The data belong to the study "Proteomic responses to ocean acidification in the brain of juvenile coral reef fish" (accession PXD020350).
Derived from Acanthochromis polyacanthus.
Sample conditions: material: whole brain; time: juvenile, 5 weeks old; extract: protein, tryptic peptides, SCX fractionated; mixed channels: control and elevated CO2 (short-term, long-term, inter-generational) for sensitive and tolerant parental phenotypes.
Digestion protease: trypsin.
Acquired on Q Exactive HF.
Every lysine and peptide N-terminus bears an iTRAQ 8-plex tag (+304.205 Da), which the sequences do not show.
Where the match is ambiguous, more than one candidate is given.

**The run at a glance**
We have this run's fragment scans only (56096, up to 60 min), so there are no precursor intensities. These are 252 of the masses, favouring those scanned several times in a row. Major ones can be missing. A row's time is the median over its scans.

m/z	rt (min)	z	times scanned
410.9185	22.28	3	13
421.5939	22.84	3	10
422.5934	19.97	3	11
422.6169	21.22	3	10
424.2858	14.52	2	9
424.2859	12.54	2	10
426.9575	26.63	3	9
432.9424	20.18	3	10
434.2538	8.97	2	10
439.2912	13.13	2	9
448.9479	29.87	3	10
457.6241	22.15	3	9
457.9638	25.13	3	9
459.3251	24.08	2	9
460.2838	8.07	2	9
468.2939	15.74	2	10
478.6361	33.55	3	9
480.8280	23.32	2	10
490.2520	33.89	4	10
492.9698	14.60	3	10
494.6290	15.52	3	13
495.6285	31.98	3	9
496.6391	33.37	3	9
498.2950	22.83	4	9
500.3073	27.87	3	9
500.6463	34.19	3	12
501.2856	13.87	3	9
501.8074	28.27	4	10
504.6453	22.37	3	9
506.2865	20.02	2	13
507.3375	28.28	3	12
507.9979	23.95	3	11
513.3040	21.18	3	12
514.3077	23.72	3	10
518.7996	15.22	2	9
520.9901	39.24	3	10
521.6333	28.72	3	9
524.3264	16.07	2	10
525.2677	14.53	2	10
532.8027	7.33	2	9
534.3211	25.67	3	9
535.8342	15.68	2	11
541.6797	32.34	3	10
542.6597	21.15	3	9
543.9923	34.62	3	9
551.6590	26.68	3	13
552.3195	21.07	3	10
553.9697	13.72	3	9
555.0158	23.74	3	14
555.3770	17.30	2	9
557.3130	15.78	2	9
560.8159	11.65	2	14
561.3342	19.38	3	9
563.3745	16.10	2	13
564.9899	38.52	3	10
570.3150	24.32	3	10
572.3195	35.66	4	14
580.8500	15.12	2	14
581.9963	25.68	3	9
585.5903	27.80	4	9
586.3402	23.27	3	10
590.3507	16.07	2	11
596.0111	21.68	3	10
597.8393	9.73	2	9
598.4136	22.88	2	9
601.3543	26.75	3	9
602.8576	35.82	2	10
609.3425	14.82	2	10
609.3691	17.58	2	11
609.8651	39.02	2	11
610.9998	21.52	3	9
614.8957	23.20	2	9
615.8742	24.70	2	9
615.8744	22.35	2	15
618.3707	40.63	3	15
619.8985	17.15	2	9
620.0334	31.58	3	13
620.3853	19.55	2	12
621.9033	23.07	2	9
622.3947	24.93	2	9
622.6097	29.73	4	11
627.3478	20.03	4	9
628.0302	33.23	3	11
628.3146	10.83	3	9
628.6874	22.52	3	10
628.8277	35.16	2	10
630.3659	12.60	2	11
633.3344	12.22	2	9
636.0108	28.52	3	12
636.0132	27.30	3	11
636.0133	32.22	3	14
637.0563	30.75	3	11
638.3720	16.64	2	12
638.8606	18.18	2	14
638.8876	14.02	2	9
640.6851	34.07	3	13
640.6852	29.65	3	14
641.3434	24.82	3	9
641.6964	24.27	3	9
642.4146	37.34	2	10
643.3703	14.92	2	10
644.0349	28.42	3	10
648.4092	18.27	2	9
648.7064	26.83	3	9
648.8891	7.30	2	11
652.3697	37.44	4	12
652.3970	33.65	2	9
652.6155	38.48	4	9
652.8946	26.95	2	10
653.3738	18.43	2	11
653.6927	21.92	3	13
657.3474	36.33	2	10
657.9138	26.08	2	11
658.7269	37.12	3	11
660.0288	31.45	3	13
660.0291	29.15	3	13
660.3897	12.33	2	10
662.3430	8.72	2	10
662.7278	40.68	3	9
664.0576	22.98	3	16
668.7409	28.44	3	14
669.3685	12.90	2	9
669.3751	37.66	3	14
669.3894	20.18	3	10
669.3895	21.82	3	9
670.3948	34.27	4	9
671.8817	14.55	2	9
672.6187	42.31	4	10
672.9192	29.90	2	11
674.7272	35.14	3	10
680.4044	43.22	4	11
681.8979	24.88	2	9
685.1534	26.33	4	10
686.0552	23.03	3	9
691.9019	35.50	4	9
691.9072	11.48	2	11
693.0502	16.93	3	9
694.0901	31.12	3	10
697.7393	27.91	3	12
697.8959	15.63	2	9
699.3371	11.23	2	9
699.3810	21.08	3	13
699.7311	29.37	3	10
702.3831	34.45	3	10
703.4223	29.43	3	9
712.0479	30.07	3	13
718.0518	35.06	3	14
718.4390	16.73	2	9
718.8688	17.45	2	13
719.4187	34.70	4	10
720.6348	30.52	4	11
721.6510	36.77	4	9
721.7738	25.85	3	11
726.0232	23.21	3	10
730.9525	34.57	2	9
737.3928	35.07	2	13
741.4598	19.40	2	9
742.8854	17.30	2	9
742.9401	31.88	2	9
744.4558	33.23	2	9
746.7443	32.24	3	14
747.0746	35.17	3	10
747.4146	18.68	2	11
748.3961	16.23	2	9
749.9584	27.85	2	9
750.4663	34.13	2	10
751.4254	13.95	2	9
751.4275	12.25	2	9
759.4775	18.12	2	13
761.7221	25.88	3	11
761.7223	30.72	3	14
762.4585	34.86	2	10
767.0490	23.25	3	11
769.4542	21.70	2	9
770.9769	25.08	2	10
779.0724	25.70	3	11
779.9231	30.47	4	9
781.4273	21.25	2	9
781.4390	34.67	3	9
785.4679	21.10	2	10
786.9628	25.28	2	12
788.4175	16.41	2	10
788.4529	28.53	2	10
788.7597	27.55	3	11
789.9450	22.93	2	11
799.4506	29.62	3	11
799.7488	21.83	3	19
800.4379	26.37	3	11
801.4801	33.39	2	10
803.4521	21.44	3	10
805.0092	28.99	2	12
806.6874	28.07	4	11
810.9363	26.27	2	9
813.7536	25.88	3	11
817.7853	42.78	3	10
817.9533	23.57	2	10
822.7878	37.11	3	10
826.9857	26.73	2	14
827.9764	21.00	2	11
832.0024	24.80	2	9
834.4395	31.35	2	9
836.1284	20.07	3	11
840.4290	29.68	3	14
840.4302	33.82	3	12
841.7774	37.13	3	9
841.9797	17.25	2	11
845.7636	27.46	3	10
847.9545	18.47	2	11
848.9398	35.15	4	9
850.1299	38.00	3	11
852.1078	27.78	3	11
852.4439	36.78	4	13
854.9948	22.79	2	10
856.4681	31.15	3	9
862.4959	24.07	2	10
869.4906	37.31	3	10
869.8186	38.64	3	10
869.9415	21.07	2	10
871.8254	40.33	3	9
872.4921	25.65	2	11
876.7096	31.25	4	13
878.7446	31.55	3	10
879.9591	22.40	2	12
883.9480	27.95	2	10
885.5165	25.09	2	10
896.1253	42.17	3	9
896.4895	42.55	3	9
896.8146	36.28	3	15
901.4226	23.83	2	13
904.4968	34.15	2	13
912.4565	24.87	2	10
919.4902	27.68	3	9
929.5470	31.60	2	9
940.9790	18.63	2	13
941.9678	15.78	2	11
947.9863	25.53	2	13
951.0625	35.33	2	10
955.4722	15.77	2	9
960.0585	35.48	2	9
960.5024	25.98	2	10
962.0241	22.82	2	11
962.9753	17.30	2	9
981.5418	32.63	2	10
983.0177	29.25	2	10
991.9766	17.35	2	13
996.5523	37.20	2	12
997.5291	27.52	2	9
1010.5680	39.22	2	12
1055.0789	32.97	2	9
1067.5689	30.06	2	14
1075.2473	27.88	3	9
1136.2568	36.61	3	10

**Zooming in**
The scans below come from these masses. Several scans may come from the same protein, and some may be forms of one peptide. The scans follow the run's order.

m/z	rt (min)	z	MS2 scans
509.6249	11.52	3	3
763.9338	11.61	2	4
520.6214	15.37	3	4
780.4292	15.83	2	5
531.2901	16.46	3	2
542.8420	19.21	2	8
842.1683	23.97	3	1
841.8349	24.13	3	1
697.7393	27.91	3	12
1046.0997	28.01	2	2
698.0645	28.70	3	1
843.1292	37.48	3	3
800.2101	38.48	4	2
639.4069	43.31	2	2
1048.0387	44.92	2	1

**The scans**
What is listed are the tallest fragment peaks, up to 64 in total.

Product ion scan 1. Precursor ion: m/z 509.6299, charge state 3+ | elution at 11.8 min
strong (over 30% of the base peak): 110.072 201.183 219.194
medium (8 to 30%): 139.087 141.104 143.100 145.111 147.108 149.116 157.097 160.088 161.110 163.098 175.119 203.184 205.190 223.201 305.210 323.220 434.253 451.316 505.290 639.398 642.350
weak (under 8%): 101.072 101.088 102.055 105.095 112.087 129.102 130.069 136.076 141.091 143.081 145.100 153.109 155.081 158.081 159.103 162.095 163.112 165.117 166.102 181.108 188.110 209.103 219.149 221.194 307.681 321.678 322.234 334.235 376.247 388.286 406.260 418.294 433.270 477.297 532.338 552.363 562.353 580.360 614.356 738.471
Candidate: EAHFVSTK (confident)
Marked peaks: imm. H = 110.07; b2 = 505.29; tag ion = 305.21; y1 = 451.32; b1 = 434.25; b3 = 642.35; y3 = 639.40; b3²⁺ = 321.68; y2 = 552.36; imm. E = 102.06; a3 = 614.36; y4 = 738.47; a2 = 477.30; a1 = 406.26

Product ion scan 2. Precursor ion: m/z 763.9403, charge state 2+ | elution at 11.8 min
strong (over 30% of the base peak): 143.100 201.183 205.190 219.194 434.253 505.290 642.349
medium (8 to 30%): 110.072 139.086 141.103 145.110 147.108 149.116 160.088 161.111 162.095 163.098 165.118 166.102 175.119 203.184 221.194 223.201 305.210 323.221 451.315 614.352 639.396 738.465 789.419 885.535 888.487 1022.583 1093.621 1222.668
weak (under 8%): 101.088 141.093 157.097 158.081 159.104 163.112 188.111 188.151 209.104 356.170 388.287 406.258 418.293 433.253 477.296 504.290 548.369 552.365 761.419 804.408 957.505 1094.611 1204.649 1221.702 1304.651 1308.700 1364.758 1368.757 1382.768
Same neutral mass as scan 1, at another charge and at about the same time. Shared peaks include scan 1's b1, b2, b3, y1, y2, y3 and y4.
Candidate: EAHFVSTK (confident)
Marked peaks: b1 = 434.25; b2 = 505.29; b3 = 642.35; b4 = 789.42; y1 = 451.32; y3 = 639.40; tag ion = 305.21; imm. H = 110.07; b5 = 888.49; y4 = 738.47; a3 = 614.35; y7 = 1093.62; y5 = 885.54; y6 = 1022.58; a4 = 761.42; y2 = 552.37; a1 = 406.26; a2 = 477.30; b6-H2O = 957.51; int. AHF = 356.17

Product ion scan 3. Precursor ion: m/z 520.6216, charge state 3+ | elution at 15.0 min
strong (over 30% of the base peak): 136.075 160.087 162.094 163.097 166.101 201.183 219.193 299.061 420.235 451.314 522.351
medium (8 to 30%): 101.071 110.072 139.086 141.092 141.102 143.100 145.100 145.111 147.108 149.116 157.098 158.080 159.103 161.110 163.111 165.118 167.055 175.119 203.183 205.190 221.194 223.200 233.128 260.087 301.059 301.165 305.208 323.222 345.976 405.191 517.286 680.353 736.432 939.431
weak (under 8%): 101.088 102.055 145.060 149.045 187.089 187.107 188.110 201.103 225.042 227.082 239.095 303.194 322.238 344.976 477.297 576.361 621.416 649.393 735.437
Candidate: DPYSGDVAK (confident)
Marked peaks: b1 = 420.24; y1 = 451.31; y2 = 522.35; imm. Y = 136.08; tag ion = 305.21; b6 = 939.43; b2 = 517.29; b3 = 680.35; int. SGD = 260.09; y3 = 621.42

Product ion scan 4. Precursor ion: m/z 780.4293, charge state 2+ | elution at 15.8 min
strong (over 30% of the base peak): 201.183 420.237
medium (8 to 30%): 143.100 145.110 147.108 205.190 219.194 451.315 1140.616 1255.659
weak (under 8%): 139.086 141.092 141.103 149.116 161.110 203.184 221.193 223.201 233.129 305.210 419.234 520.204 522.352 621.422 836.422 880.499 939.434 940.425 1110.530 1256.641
The same neutral mass as scan 3, at another charge. Recurring here: that scan's b1, b6, y1, y2 and y3.
Candidate: DPYSGDVAK (confident)
Marked peaks: b1 = 420.24; y8 = 1140.62; y1 = 451.32; tag ion = 305.21; y2 = 522.35; y3 = 621.42; y6 = 880.50; b6 = 939.43; int. PYSGD = 520.20

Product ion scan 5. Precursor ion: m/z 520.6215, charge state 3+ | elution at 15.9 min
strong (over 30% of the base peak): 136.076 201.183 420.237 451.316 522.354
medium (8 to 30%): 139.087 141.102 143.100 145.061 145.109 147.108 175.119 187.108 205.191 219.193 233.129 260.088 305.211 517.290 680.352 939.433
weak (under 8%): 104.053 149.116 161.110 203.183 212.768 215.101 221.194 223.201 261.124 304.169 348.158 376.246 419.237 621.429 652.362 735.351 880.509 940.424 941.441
Same precursor as scan 3. The peaks in common include scan 3's b1, b2, b3, b6, y1, y2 and y3.
Candidate: DPYSGDVAK (confident)
Marked peaks: b1 = 420.24; imm. Y = 136.08; y2 = 522.35; y1 = 451.32; b2 = 517.29; b6 = 939.43; int. SGD = 260.09; b3 = 680.35; int. PY-CO = 233.13; int. SG = 145.06; tag ion = 305.21; int. DV-CO = 187.11; y3 = 621.43; int. PY = 261.12; a3 = 652.36; y6 = 880.51; int. DV = 215.10

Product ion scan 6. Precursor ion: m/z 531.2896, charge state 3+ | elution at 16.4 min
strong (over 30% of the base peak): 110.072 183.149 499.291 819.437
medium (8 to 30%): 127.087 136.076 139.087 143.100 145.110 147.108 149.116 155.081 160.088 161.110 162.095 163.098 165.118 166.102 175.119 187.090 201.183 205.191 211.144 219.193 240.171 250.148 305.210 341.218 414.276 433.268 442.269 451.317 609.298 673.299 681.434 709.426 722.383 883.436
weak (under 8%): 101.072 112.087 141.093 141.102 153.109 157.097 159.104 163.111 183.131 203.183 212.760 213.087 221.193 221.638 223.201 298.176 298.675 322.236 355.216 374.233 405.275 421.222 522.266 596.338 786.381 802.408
Candidate: HGPIPLSTYM[Oxidation]R (confident)
Marked peaks: imm. H = 110.07; y7-CH4SO = 819.44; b2 = 499.29; y5-CH4SO = 609.30; b1 = 442.27; y1 = 175.12; tag ion = 305.21; y7 = 883.44; y5 = 673.30; a1 = 414.28; b2²⁺ = 250.15; y6-CH4SO = 722.38; a4 = 681.43; imm. Y = 136.08; b4 = 709.43; y6 = 786.38; y4-CH4SO = 522.27; b3²⁺ = 298.68; b1²⁺ = 221.64; b4²⁺ = 355.22; int. PLS = 298.18; b3 = 596.34; imm. R-NH3 = 112.09

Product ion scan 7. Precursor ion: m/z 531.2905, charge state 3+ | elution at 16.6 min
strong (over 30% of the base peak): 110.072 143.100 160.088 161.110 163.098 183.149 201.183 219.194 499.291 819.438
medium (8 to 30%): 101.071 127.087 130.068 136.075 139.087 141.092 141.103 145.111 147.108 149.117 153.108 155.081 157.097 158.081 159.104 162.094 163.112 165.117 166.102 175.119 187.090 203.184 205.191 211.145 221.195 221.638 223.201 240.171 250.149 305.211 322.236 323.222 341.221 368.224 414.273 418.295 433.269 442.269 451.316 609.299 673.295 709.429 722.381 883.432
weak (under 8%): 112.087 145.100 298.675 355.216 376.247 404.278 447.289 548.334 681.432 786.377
Same precursor as scan 6 and at about the same time. Shared peaks include scan 6's b2²⁺, b3²⁺, b4, b4²⁺, y1, y5, y6 and y7.
Candidate: HGPIPLSTYM[Oxidation]R (confident)
Marked peaks: imm. H = 110.07; y7-CH4SO = 819.44; b2 = 499.29; y1 = 175.12; y5-CH4SO = 609.30; b1 = 442.27; tag ion = 305.21; b2²⁺ = 250.15; y7 = 883.43; a1 = 414.27; y5 = 673.30; imm. Y = 136.08; y6-CH4SO = 722.38; b1²⁺ = 221.64; b4 = 709.43; y6 = 786.38; b4²⁺ = 355.22; a4 = 681.43; b3²⁺ = 298.68; imm. R-NH3 = 112.09

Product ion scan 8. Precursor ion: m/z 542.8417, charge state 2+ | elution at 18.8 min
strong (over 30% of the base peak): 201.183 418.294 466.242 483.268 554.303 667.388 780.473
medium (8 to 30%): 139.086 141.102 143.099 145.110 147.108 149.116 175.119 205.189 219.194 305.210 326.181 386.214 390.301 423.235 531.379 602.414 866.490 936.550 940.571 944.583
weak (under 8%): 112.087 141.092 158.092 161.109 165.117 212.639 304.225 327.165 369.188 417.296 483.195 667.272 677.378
Candidate: ILAPPGGR (confident)
Marked peaks: y7 = 667.39; y5 = 483.27; b1 = 418.29; y5-NH3 = 466.24; y6 = 554.30; y1 = 175.12; b3 = 602.41; a1 = 390.30; tag ion = 305.21; b2 = 531.38; y4 = 386.21; y4-NH3 = 369.19; imm. R-NH3 = 112.09; y1-NH3 = 158.09

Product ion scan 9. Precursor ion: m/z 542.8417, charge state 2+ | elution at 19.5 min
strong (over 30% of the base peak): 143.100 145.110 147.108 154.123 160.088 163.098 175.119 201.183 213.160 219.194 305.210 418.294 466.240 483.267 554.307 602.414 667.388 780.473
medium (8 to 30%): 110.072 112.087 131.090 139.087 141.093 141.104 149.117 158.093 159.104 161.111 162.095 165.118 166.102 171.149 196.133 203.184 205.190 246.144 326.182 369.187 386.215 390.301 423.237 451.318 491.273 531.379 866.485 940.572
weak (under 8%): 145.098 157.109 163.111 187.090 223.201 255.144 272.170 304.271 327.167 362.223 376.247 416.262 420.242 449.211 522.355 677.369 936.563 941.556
The same precursor as scan 8. The peaks in common include scan 8's b1, b2, b3, y1, y4, y5, y6 and y7.
Candidate: ILAPPGGR (confident)
Marked peaks: y7 = 667.39; y1 = 175.12; b1 = 418.29; y5 = 483.27; y5-NH3 = 466.24; tag ion = 305.21; y6 = 554.31; b3 = 602.41; b2 = 531.38; a1 = 390.30; imm. R-NH3 = 112.09; y4 = 386.22; y1-NH3 = 158.09; y4-NH3 = 369.19; y1-H2O = 157.11

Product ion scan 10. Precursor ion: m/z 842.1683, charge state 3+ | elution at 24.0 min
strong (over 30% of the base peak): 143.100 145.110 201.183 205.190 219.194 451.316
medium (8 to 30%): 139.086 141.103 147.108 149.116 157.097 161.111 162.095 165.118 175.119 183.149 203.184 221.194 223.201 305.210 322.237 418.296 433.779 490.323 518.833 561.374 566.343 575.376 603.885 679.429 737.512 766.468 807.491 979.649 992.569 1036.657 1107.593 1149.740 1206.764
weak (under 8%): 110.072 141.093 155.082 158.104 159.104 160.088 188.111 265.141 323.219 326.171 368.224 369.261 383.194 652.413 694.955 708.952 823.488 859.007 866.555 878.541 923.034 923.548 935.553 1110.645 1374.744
Candidate: KELGLGPIDGGAQIDK selected as M+1 (confident)
Marked peaks: y1 = 451.32; y2 = 566.34; tag ion = 305.21; y7 = 992.57; b6²⁺ = 603.89; y3 = 679.43; b4²⁺ = 518.83; y8 = 1107.59; b9²⁺ = 766.47; b2²⁺ = 433.78; b5²⁺ = 575.38; b5 = 1149.74; b6 = 1206.76; b1 = 737.51; b3²⁺ = 490.32; y4 = 807.49; b3 = 979.65; b4 = 1036.66; b1²⁺ = 369.26; b2 = 866.56; int. PID = 326.17; y6 = 935.55; b11²⁺ = 823.49; b7²⁺ = 652.41; b8²⁺ = 708.95; b13²⁺ = 923.03; b12²⁺ = 859.01; int. GPID = 383.19; y11 = 1374.74

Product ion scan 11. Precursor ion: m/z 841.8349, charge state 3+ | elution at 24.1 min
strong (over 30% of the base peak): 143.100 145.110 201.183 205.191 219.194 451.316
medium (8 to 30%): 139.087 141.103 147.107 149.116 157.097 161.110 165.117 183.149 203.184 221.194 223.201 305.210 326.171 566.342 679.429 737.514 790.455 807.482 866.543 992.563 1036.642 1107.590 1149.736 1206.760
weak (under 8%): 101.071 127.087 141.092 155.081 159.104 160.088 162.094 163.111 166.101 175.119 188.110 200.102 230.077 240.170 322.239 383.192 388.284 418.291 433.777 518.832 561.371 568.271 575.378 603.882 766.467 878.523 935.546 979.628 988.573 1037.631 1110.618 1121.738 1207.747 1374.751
Candidate: KELGLGPIDGGAQIDK (confident)
Marked peaks: y1 = 451.32; y2 = 566.34; y7 = 992.56; tag ion = 305.21; y3 = 679.43; y8 = 1107.59; b1 = 737.51; b6 = 1206.76; b5 = 1149.74; b4 = 1036.64; b2 = 866.54; y4 = 807.48; y4-NH3 = 790.46; int. PID = 326.17; a5 = 1121.74; y5 = 878.52; b6²⁺ = 603.88; int. GPID = 383.19; b9²⁺ = 766.47; imm. Q = 101.07; b4²⁺ = 518.83; y11 = 1374.75; b2²⁺ = 433.78; b5²⁺ = 575.38; y6 = 935.55; b3 = 979.63; int. DGG = 230.08

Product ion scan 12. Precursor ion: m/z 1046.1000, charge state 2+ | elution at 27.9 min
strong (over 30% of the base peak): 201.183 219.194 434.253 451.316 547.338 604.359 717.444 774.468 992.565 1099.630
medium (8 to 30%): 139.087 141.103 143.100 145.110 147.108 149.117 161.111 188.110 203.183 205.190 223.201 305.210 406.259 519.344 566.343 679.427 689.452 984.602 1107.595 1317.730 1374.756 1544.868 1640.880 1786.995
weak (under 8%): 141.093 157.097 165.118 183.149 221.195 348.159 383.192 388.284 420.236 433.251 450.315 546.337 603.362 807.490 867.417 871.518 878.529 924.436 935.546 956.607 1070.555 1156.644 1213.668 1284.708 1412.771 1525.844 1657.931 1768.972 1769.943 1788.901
Compared with scan 11, this peptide measures about 432.30 Da lighter. Recurring here: that scan's y2, y3, y4, y5, y6, y7, y8 and y11. Moved by the same mass: scan 11's b2 to 434.25 (b1 here), b3 to 547.34 (b2 here), b4 to 604.36 (b3 here), b5 to 717.44 (b4 here), b6 to 774.47 (b5 here).
Candidate: ELGLGPIDGGAQIDK (confident)
Marked peaks: b1 = 434.25; y1 = 451.32; b3 = 604.36; b4 = 717.44; b2 = 547.34; y7 = 992.57; b5 = 774.47; b8 = 1099.63; y2 = 566.34; a4 = 689.45; tag ion = 305.21; y11 = 1374.76; y3 = 679.43; b7 = 984.60; a2 = 519.34; y8 = 1107.60; y10 = 1317.73; b14 = 1640.88; a1 = 406.26; y13 = 1544.87; y14 = 1657.93; b12 = 1412.77; a7 = 956.61; b11 = 1284.71; int. GPID = 383.19; y4 = 807.49; b10 = 1213.67; y6 = 935.55; b9 = 1156.64; y5 = 878.53; b13 = 1525.84; b6 = 871.52

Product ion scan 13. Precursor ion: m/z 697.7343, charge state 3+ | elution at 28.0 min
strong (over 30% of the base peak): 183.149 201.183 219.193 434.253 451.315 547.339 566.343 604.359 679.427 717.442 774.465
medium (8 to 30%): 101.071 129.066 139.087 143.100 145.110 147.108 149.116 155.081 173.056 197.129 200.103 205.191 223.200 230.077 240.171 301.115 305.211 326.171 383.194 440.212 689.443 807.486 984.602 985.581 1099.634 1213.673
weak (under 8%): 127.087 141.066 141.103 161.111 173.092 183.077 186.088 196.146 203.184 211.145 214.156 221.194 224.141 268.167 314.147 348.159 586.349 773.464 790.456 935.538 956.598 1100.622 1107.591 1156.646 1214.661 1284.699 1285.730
Same neutral mass as scan 12, at another charge and at about the same time. Recurring here: that scan's b10, b11, y1, y2, y3, y4, y6 and y8.
Candidate: ELGLGPIDGGAQIDK (confident)
Marked peaks: y2 = 566.34; b5 = 774.47; y1 = 451.32; b4 = 717.44; b1 = 434.25; int. PI-CO = 183.15; b3 = 604.36; y3 = 679.43; b2 = 547.34; imm. Q = 101.07; int. DGG = 230.08; int. GPID = 383.19; int. AQ = 200.10; int. PID = 326.17; tag ion = 305.21; a4 = 689.44; int. DGGA = 301.12; int. GA = 129.07; b7 = 984.60; int. GP = 155.08; y4 = 807.49; b8 = 1099.63; int. DG = 173.06; b10 = 1213.67; int. PIDGG = 440.21; y4-NH3 = 790.46; b11 = 1284.70; int. GGA = 186.09; int. PI = 211.15; int. GP-CO = 127.09; y8 = 1107.59; int. LGP = 268.17; b9 = 1156.65; int. GGAQ = 314.15; b3-H2O = 586.35; y6 = 935.54

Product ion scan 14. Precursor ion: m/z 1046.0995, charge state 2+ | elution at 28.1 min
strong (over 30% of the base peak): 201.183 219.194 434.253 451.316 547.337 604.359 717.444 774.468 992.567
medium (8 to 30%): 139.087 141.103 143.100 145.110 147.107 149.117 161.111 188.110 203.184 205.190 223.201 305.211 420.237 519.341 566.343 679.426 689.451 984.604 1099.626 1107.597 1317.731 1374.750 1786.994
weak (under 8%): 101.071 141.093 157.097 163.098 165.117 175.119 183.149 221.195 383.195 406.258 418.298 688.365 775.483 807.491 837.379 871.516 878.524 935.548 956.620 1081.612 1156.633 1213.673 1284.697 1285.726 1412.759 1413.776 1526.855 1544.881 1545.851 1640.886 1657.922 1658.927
Same precursor as scan 12 and at about the same time. Shared peaks include scan 12's y4, y5, y6, y7, y8, y10, y11 and y14.
Candidate: ELGLGPIDGGAQIDK (confident)
Marked peaks: b1 = 434.25; y1 = 451.32; b3 = 604.36; b4 = 717.44; b2 = 547.34; y7 = 992.57; b5 = 774.47; b8 = 1099.63; tag ion = 305.21; y2 = 566.34; a4 = 689.45; y11 = 1374.75; y3 = 679.43; b7 = 984.60; y10 = 1317.73; a2 = 519.34; y8 = 1107.60; a1 = 406.26; b14 = 1640.89; y14+i = 1658.93; y4 = 807.49; b11 = 1284.70; b12 = 1412.76; y14 = 1657.92; imm. Q = 101.07; b10 = 1213.67; b9 = 1156.63; y13-H2O = 1526.86; b6 = 871.52; b8-H2O = 1081.61; y6 = 935.55; y5 = 878.52

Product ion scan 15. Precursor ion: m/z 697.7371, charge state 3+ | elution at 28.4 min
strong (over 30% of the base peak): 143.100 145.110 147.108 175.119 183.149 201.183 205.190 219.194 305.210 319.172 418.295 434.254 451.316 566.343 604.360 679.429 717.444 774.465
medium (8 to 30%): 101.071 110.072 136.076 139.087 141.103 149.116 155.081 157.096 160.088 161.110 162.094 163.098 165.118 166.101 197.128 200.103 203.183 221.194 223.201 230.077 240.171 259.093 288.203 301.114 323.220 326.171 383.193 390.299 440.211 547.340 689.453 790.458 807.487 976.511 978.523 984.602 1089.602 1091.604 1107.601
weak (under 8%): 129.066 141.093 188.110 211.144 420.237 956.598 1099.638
The same neutral mass as scan 12, in a different charge state. Recurring here: that scan's b5, b7, b8, y1, y2, y3, y4 and y8.
Candidate: ELGLGPIDGGAQIDK (confident)
Marked peaks: y1 = 451.32; y2 = 566.34; b5 = 774.47; b4 = 717.44; b3 = 604.36; y3 = 679.43; b1 = 434.25; tag ion = 305.21; b2 = 547.34; imm. Q = 101.07; int. GPID = 383.19; b7 = 984.60; int. DGG = 230.08; a4 = 689.45; y4-NH3 = 790.46; y4 = 807.49; int. PID = 326.17; int. PIDGG = 440.21; int. DGGA = 301.11; y8 = 1107.60; b8 = 1099.64

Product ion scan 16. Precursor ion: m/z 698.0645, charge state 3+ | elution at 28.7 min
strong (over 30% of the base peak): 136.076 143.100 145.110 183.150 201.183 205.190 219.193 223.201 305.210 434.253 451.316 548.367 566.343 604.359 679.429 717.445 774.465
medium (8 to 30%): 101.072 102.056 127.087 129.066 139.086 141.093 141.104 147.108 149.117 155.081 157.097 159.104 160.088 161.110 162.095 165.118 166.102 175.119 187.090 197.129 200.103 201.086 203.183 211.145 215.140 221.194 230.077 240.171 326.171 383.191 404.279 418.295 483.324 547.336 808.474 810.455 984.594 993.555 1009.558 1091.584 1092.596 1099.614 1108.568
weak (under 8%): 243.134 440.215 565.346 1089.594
Compared with scan 15, this peptide measures about 0.98 Da heavier. Shared peaks include scan 15's b3, b4, b5, b7, b8, y1, y2 and y3. Shifted by that mass: scan 15's y4 to 808.47, y8 to 1108.57.
Candidate: ELGLGPIDGGAQ[Deamidated]IDK (confident)
Marked peaks: y1 = 451.32; y2 = 566.34; b5 = 774.47; b4 = 717.45; b3 = 604.36; b1 = 434.25; y3 = 679.43; tag ion = 305.21; int. GPID = 383.19; b2 = 547.34; int. DGG = 230.08; int. PID = 326.17; b7 = 984.59; y4 = 808.47; imm. E = 102.06; b8 = 1099.61; y8 = 1108.57; y7 = 993.56; int. PIDGG = 440.22

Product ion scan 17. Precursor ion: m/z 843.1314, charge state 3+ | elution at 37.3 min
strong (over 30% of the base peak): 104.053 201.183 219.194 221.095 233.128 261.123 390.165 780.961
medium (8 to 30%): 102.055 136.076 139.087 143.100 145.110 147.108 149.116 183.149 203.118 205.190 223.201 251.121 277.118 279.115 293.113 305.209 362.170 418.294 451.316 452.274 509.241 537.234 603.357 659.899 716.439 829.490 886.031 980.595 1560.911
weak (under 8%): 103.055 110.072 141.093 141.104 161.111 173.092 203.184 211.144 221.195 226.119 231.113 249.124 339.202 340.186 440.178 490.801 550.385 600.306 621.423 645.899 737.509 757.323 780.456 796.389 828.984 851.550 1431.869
Candidate: KNEPQLLEPIPYEFMA (confident)
Marked peaks: int. PYE = 390.17; b8²⁺ = 780.96; imm. M = 104.05; y2 = 221.10; b6²⁺ = 659.90; b9²⁺ = 829.49; b7²⁺ = 716.44; int. PYEF = 537.23; b3 = 980.60; b5²⁺ = 603.36; b10²⁺ = 886.03; tag ion = 305.21; imm. Y = 136.08; b8 = 1560.91; imm. E = 102.06; b1 = 737.51; int. YEF = 440.18; int. LEP = 340.19; int. PQL = 339.20; y6 = 757.32; b2 = 851.55; b3²⁺ = 490.80; b7 = 1431.87

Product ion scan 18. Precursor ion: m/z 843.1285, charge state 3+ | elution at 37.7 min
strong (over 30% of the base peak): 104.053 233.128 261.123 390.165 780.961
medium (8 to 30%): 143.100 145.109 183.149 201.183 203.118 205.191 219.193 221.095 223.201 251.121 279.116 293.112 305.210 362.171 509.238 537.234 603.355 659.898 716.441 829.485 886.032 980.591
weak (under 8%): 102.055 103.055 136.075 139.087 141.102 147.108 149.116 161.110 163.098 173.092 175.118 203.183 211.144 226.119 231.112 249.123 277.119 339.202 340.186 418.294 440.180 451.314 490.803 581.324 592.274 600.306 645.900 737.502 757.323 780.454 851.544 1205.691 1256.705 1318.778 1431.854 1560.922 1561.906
Same precursor as scan 17 and at about the same time. Shared peaks include scan 17's b7, b7²⁺, b8, b8²⁺, b9²⁺, b10²⁺, y2 and y6.
Candidate: KNEPQLLEPIPYEFMA (confident)
Marked peaks: int. PYE = 390.17; imm. M = 104.05; b8²⁺ = 780.96; y2 = 221.10; b6²⁺ = 659.90; int. PYEF = 537.23; b7²⁺ = 716.44; b9²⁺ = 829.49; b5²⁺ = 603.36; b3 = 980.59; tag ion = 305.21; b10²⁺ = 886.03; imm. Y = 136.08; b8 = 1560.92; b1 = 737.50; int. YEF = 440.18; imm. E = 102.06; int. LEP = 340.19; y6 = 757.32; int. PQLLE = 581.32; b2 = 851.54; b6 = 1318.78; int. PQL = 339.20; b5 = 1205.69; b3²⁺ = 490.80; b7 = 1431.85

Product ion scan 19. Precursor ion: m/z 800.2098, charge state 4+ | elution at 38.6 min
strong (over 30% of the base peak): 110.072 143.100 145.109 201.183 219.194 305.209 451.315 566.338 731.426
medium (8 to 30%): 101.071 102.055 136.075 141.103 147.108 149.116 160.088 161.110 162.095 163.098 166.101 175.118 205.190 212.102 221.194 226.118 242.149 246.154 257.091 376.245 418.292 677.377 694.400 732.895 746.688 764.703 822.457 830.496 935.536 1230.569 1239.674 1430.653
Candidate: unassigned

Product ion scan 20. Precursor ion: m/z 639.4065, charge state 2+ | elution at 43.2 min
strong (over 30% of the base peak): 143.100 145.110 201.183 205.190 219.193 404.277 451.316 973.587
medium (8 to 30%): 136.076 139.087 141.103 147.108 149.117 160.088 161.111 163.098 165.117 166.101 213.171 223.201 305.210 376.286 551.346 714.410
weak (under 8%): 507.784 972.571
Candidate: not identified

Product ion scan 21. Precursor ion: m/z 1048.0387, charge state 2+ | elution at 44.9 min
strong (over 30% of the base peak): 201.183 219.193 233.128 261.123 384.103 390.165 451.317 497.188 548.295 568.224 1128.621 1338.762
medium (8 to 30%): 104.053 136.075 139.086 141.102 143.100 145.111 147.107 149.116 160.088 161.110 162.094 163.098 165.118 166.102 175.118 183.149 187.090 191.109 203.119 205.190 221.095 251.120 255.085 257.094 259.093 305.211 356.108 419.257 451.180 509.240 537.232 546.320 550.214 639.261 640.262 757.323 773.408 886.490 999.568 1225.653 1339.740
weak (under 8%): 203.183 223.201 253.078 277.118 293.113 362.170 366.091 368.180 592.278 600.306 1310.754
Relative to scan 18, the neutral mass is about 432.30 Da lighter. Shared peaks include scan 18's y2 and y6. Shifted by that mass: that scan's b3 to 548.30 (b2 here), b5 to 773.41 (b4 here), b6 to 886.49 (b5 here), b7 to 999.57 (b6 here), b8 to 1128.62 (b7 here).
Candidate: NEPQLLEPIPYEFMA (confident)
Marked peaks: int. PYE = 390.17; b7 = 1128.62; b2 = 548.30; b9 = 1338.76; b6 = 999.57; int. PYEF = 537.23; b1 = 419.26; b5 = 886.49; tag ion = 305.21; b4 = 773.41; imm. M = 104.05; imm. Y = 136.08; y2 = 221.10; b8 = 1225.65; y6 = 757.32; a9 = 1310.75; int. PIPYE = 600.31

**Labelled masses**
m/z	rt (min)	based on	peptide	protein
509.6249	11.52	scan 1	EAHFVSTK	Large ribosomal subunit protein eL21 (A0A3Q1FYU8)
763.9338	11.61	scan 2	EAHFVSTK	Large ribosomal subunit protein eL21 (A0A3Q1FYU8)
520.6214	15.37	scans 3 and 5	DPYSGDVAK	Dihydropyrimidinase like 5b (A0A3Q1EZZ6)
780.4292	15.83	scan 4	DPYSGDVAK	Dihydropyrimidinase like 5b (A0A3Q1EZZ6)
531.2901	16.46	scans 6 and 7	HGPIPLSTYM[Oxidation]R	Large ribosomal subunit protein eL21 (A0A3Q1FYU8)
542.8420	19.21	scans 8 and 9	ILAPPGGR	Dihydropyrimidinase like 5b (A0A3Q1EZZ6)
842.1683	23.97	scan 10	KELGLGPIDGGAQIDK selected as M+1	Dihydropyrimidinase like 5b (A0A3Q1EZZ6)
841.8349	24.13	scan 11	KELGLGPIDGGAQIDK	Dihydropyrimidinase like 5b (A0A3Q1EZZ6)
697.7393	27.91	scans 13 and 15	ELGLGPIDGGAQIDK	Dihydropyrimidinase like 5b (A0A3Q1EZZ6)
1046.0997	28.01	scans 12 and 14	ELGLGPIDGGAQIDK	Dihydropyrimidinase like 5b (A0A3Q1EZZ6)
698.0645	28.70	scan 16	ELGLGPIDGGAQ[Deamidated]IDK	Dihydropyrimidinase like 5b (A0A3Q1EZZ6)
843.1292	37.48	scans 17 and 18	KNEPQLLEPIPYEFMA	Large ribosomal subunit protein eL21 (A0A3Q1FYU8)
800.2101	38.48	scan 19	unknown	-
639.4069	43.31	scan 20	unknown	-
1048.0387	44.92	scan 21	NEPQLLEPIPYEFMA	Large ribosomal subunit protein eL21 (A0A3Q1FYU8)

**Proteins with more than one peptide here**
- Scans 1, 2, 6, 7, 17, 18 and 21: 4 peptides of Large ribosomal subunit protein eL21 (A0A3Q1FYU8). These scans cover residues 22-32 and 137-160 of its 160 residues.
- Scans 3, 4, 5, 8, 9, 10, 11, 12, 13, 14, 15 and 16: 4 peptides of Dihydropyrimidinase like 5b (A0A3Q1EZZ6). These scans cover residues 490-498, 505-520 and 556-563 of its 568 residues.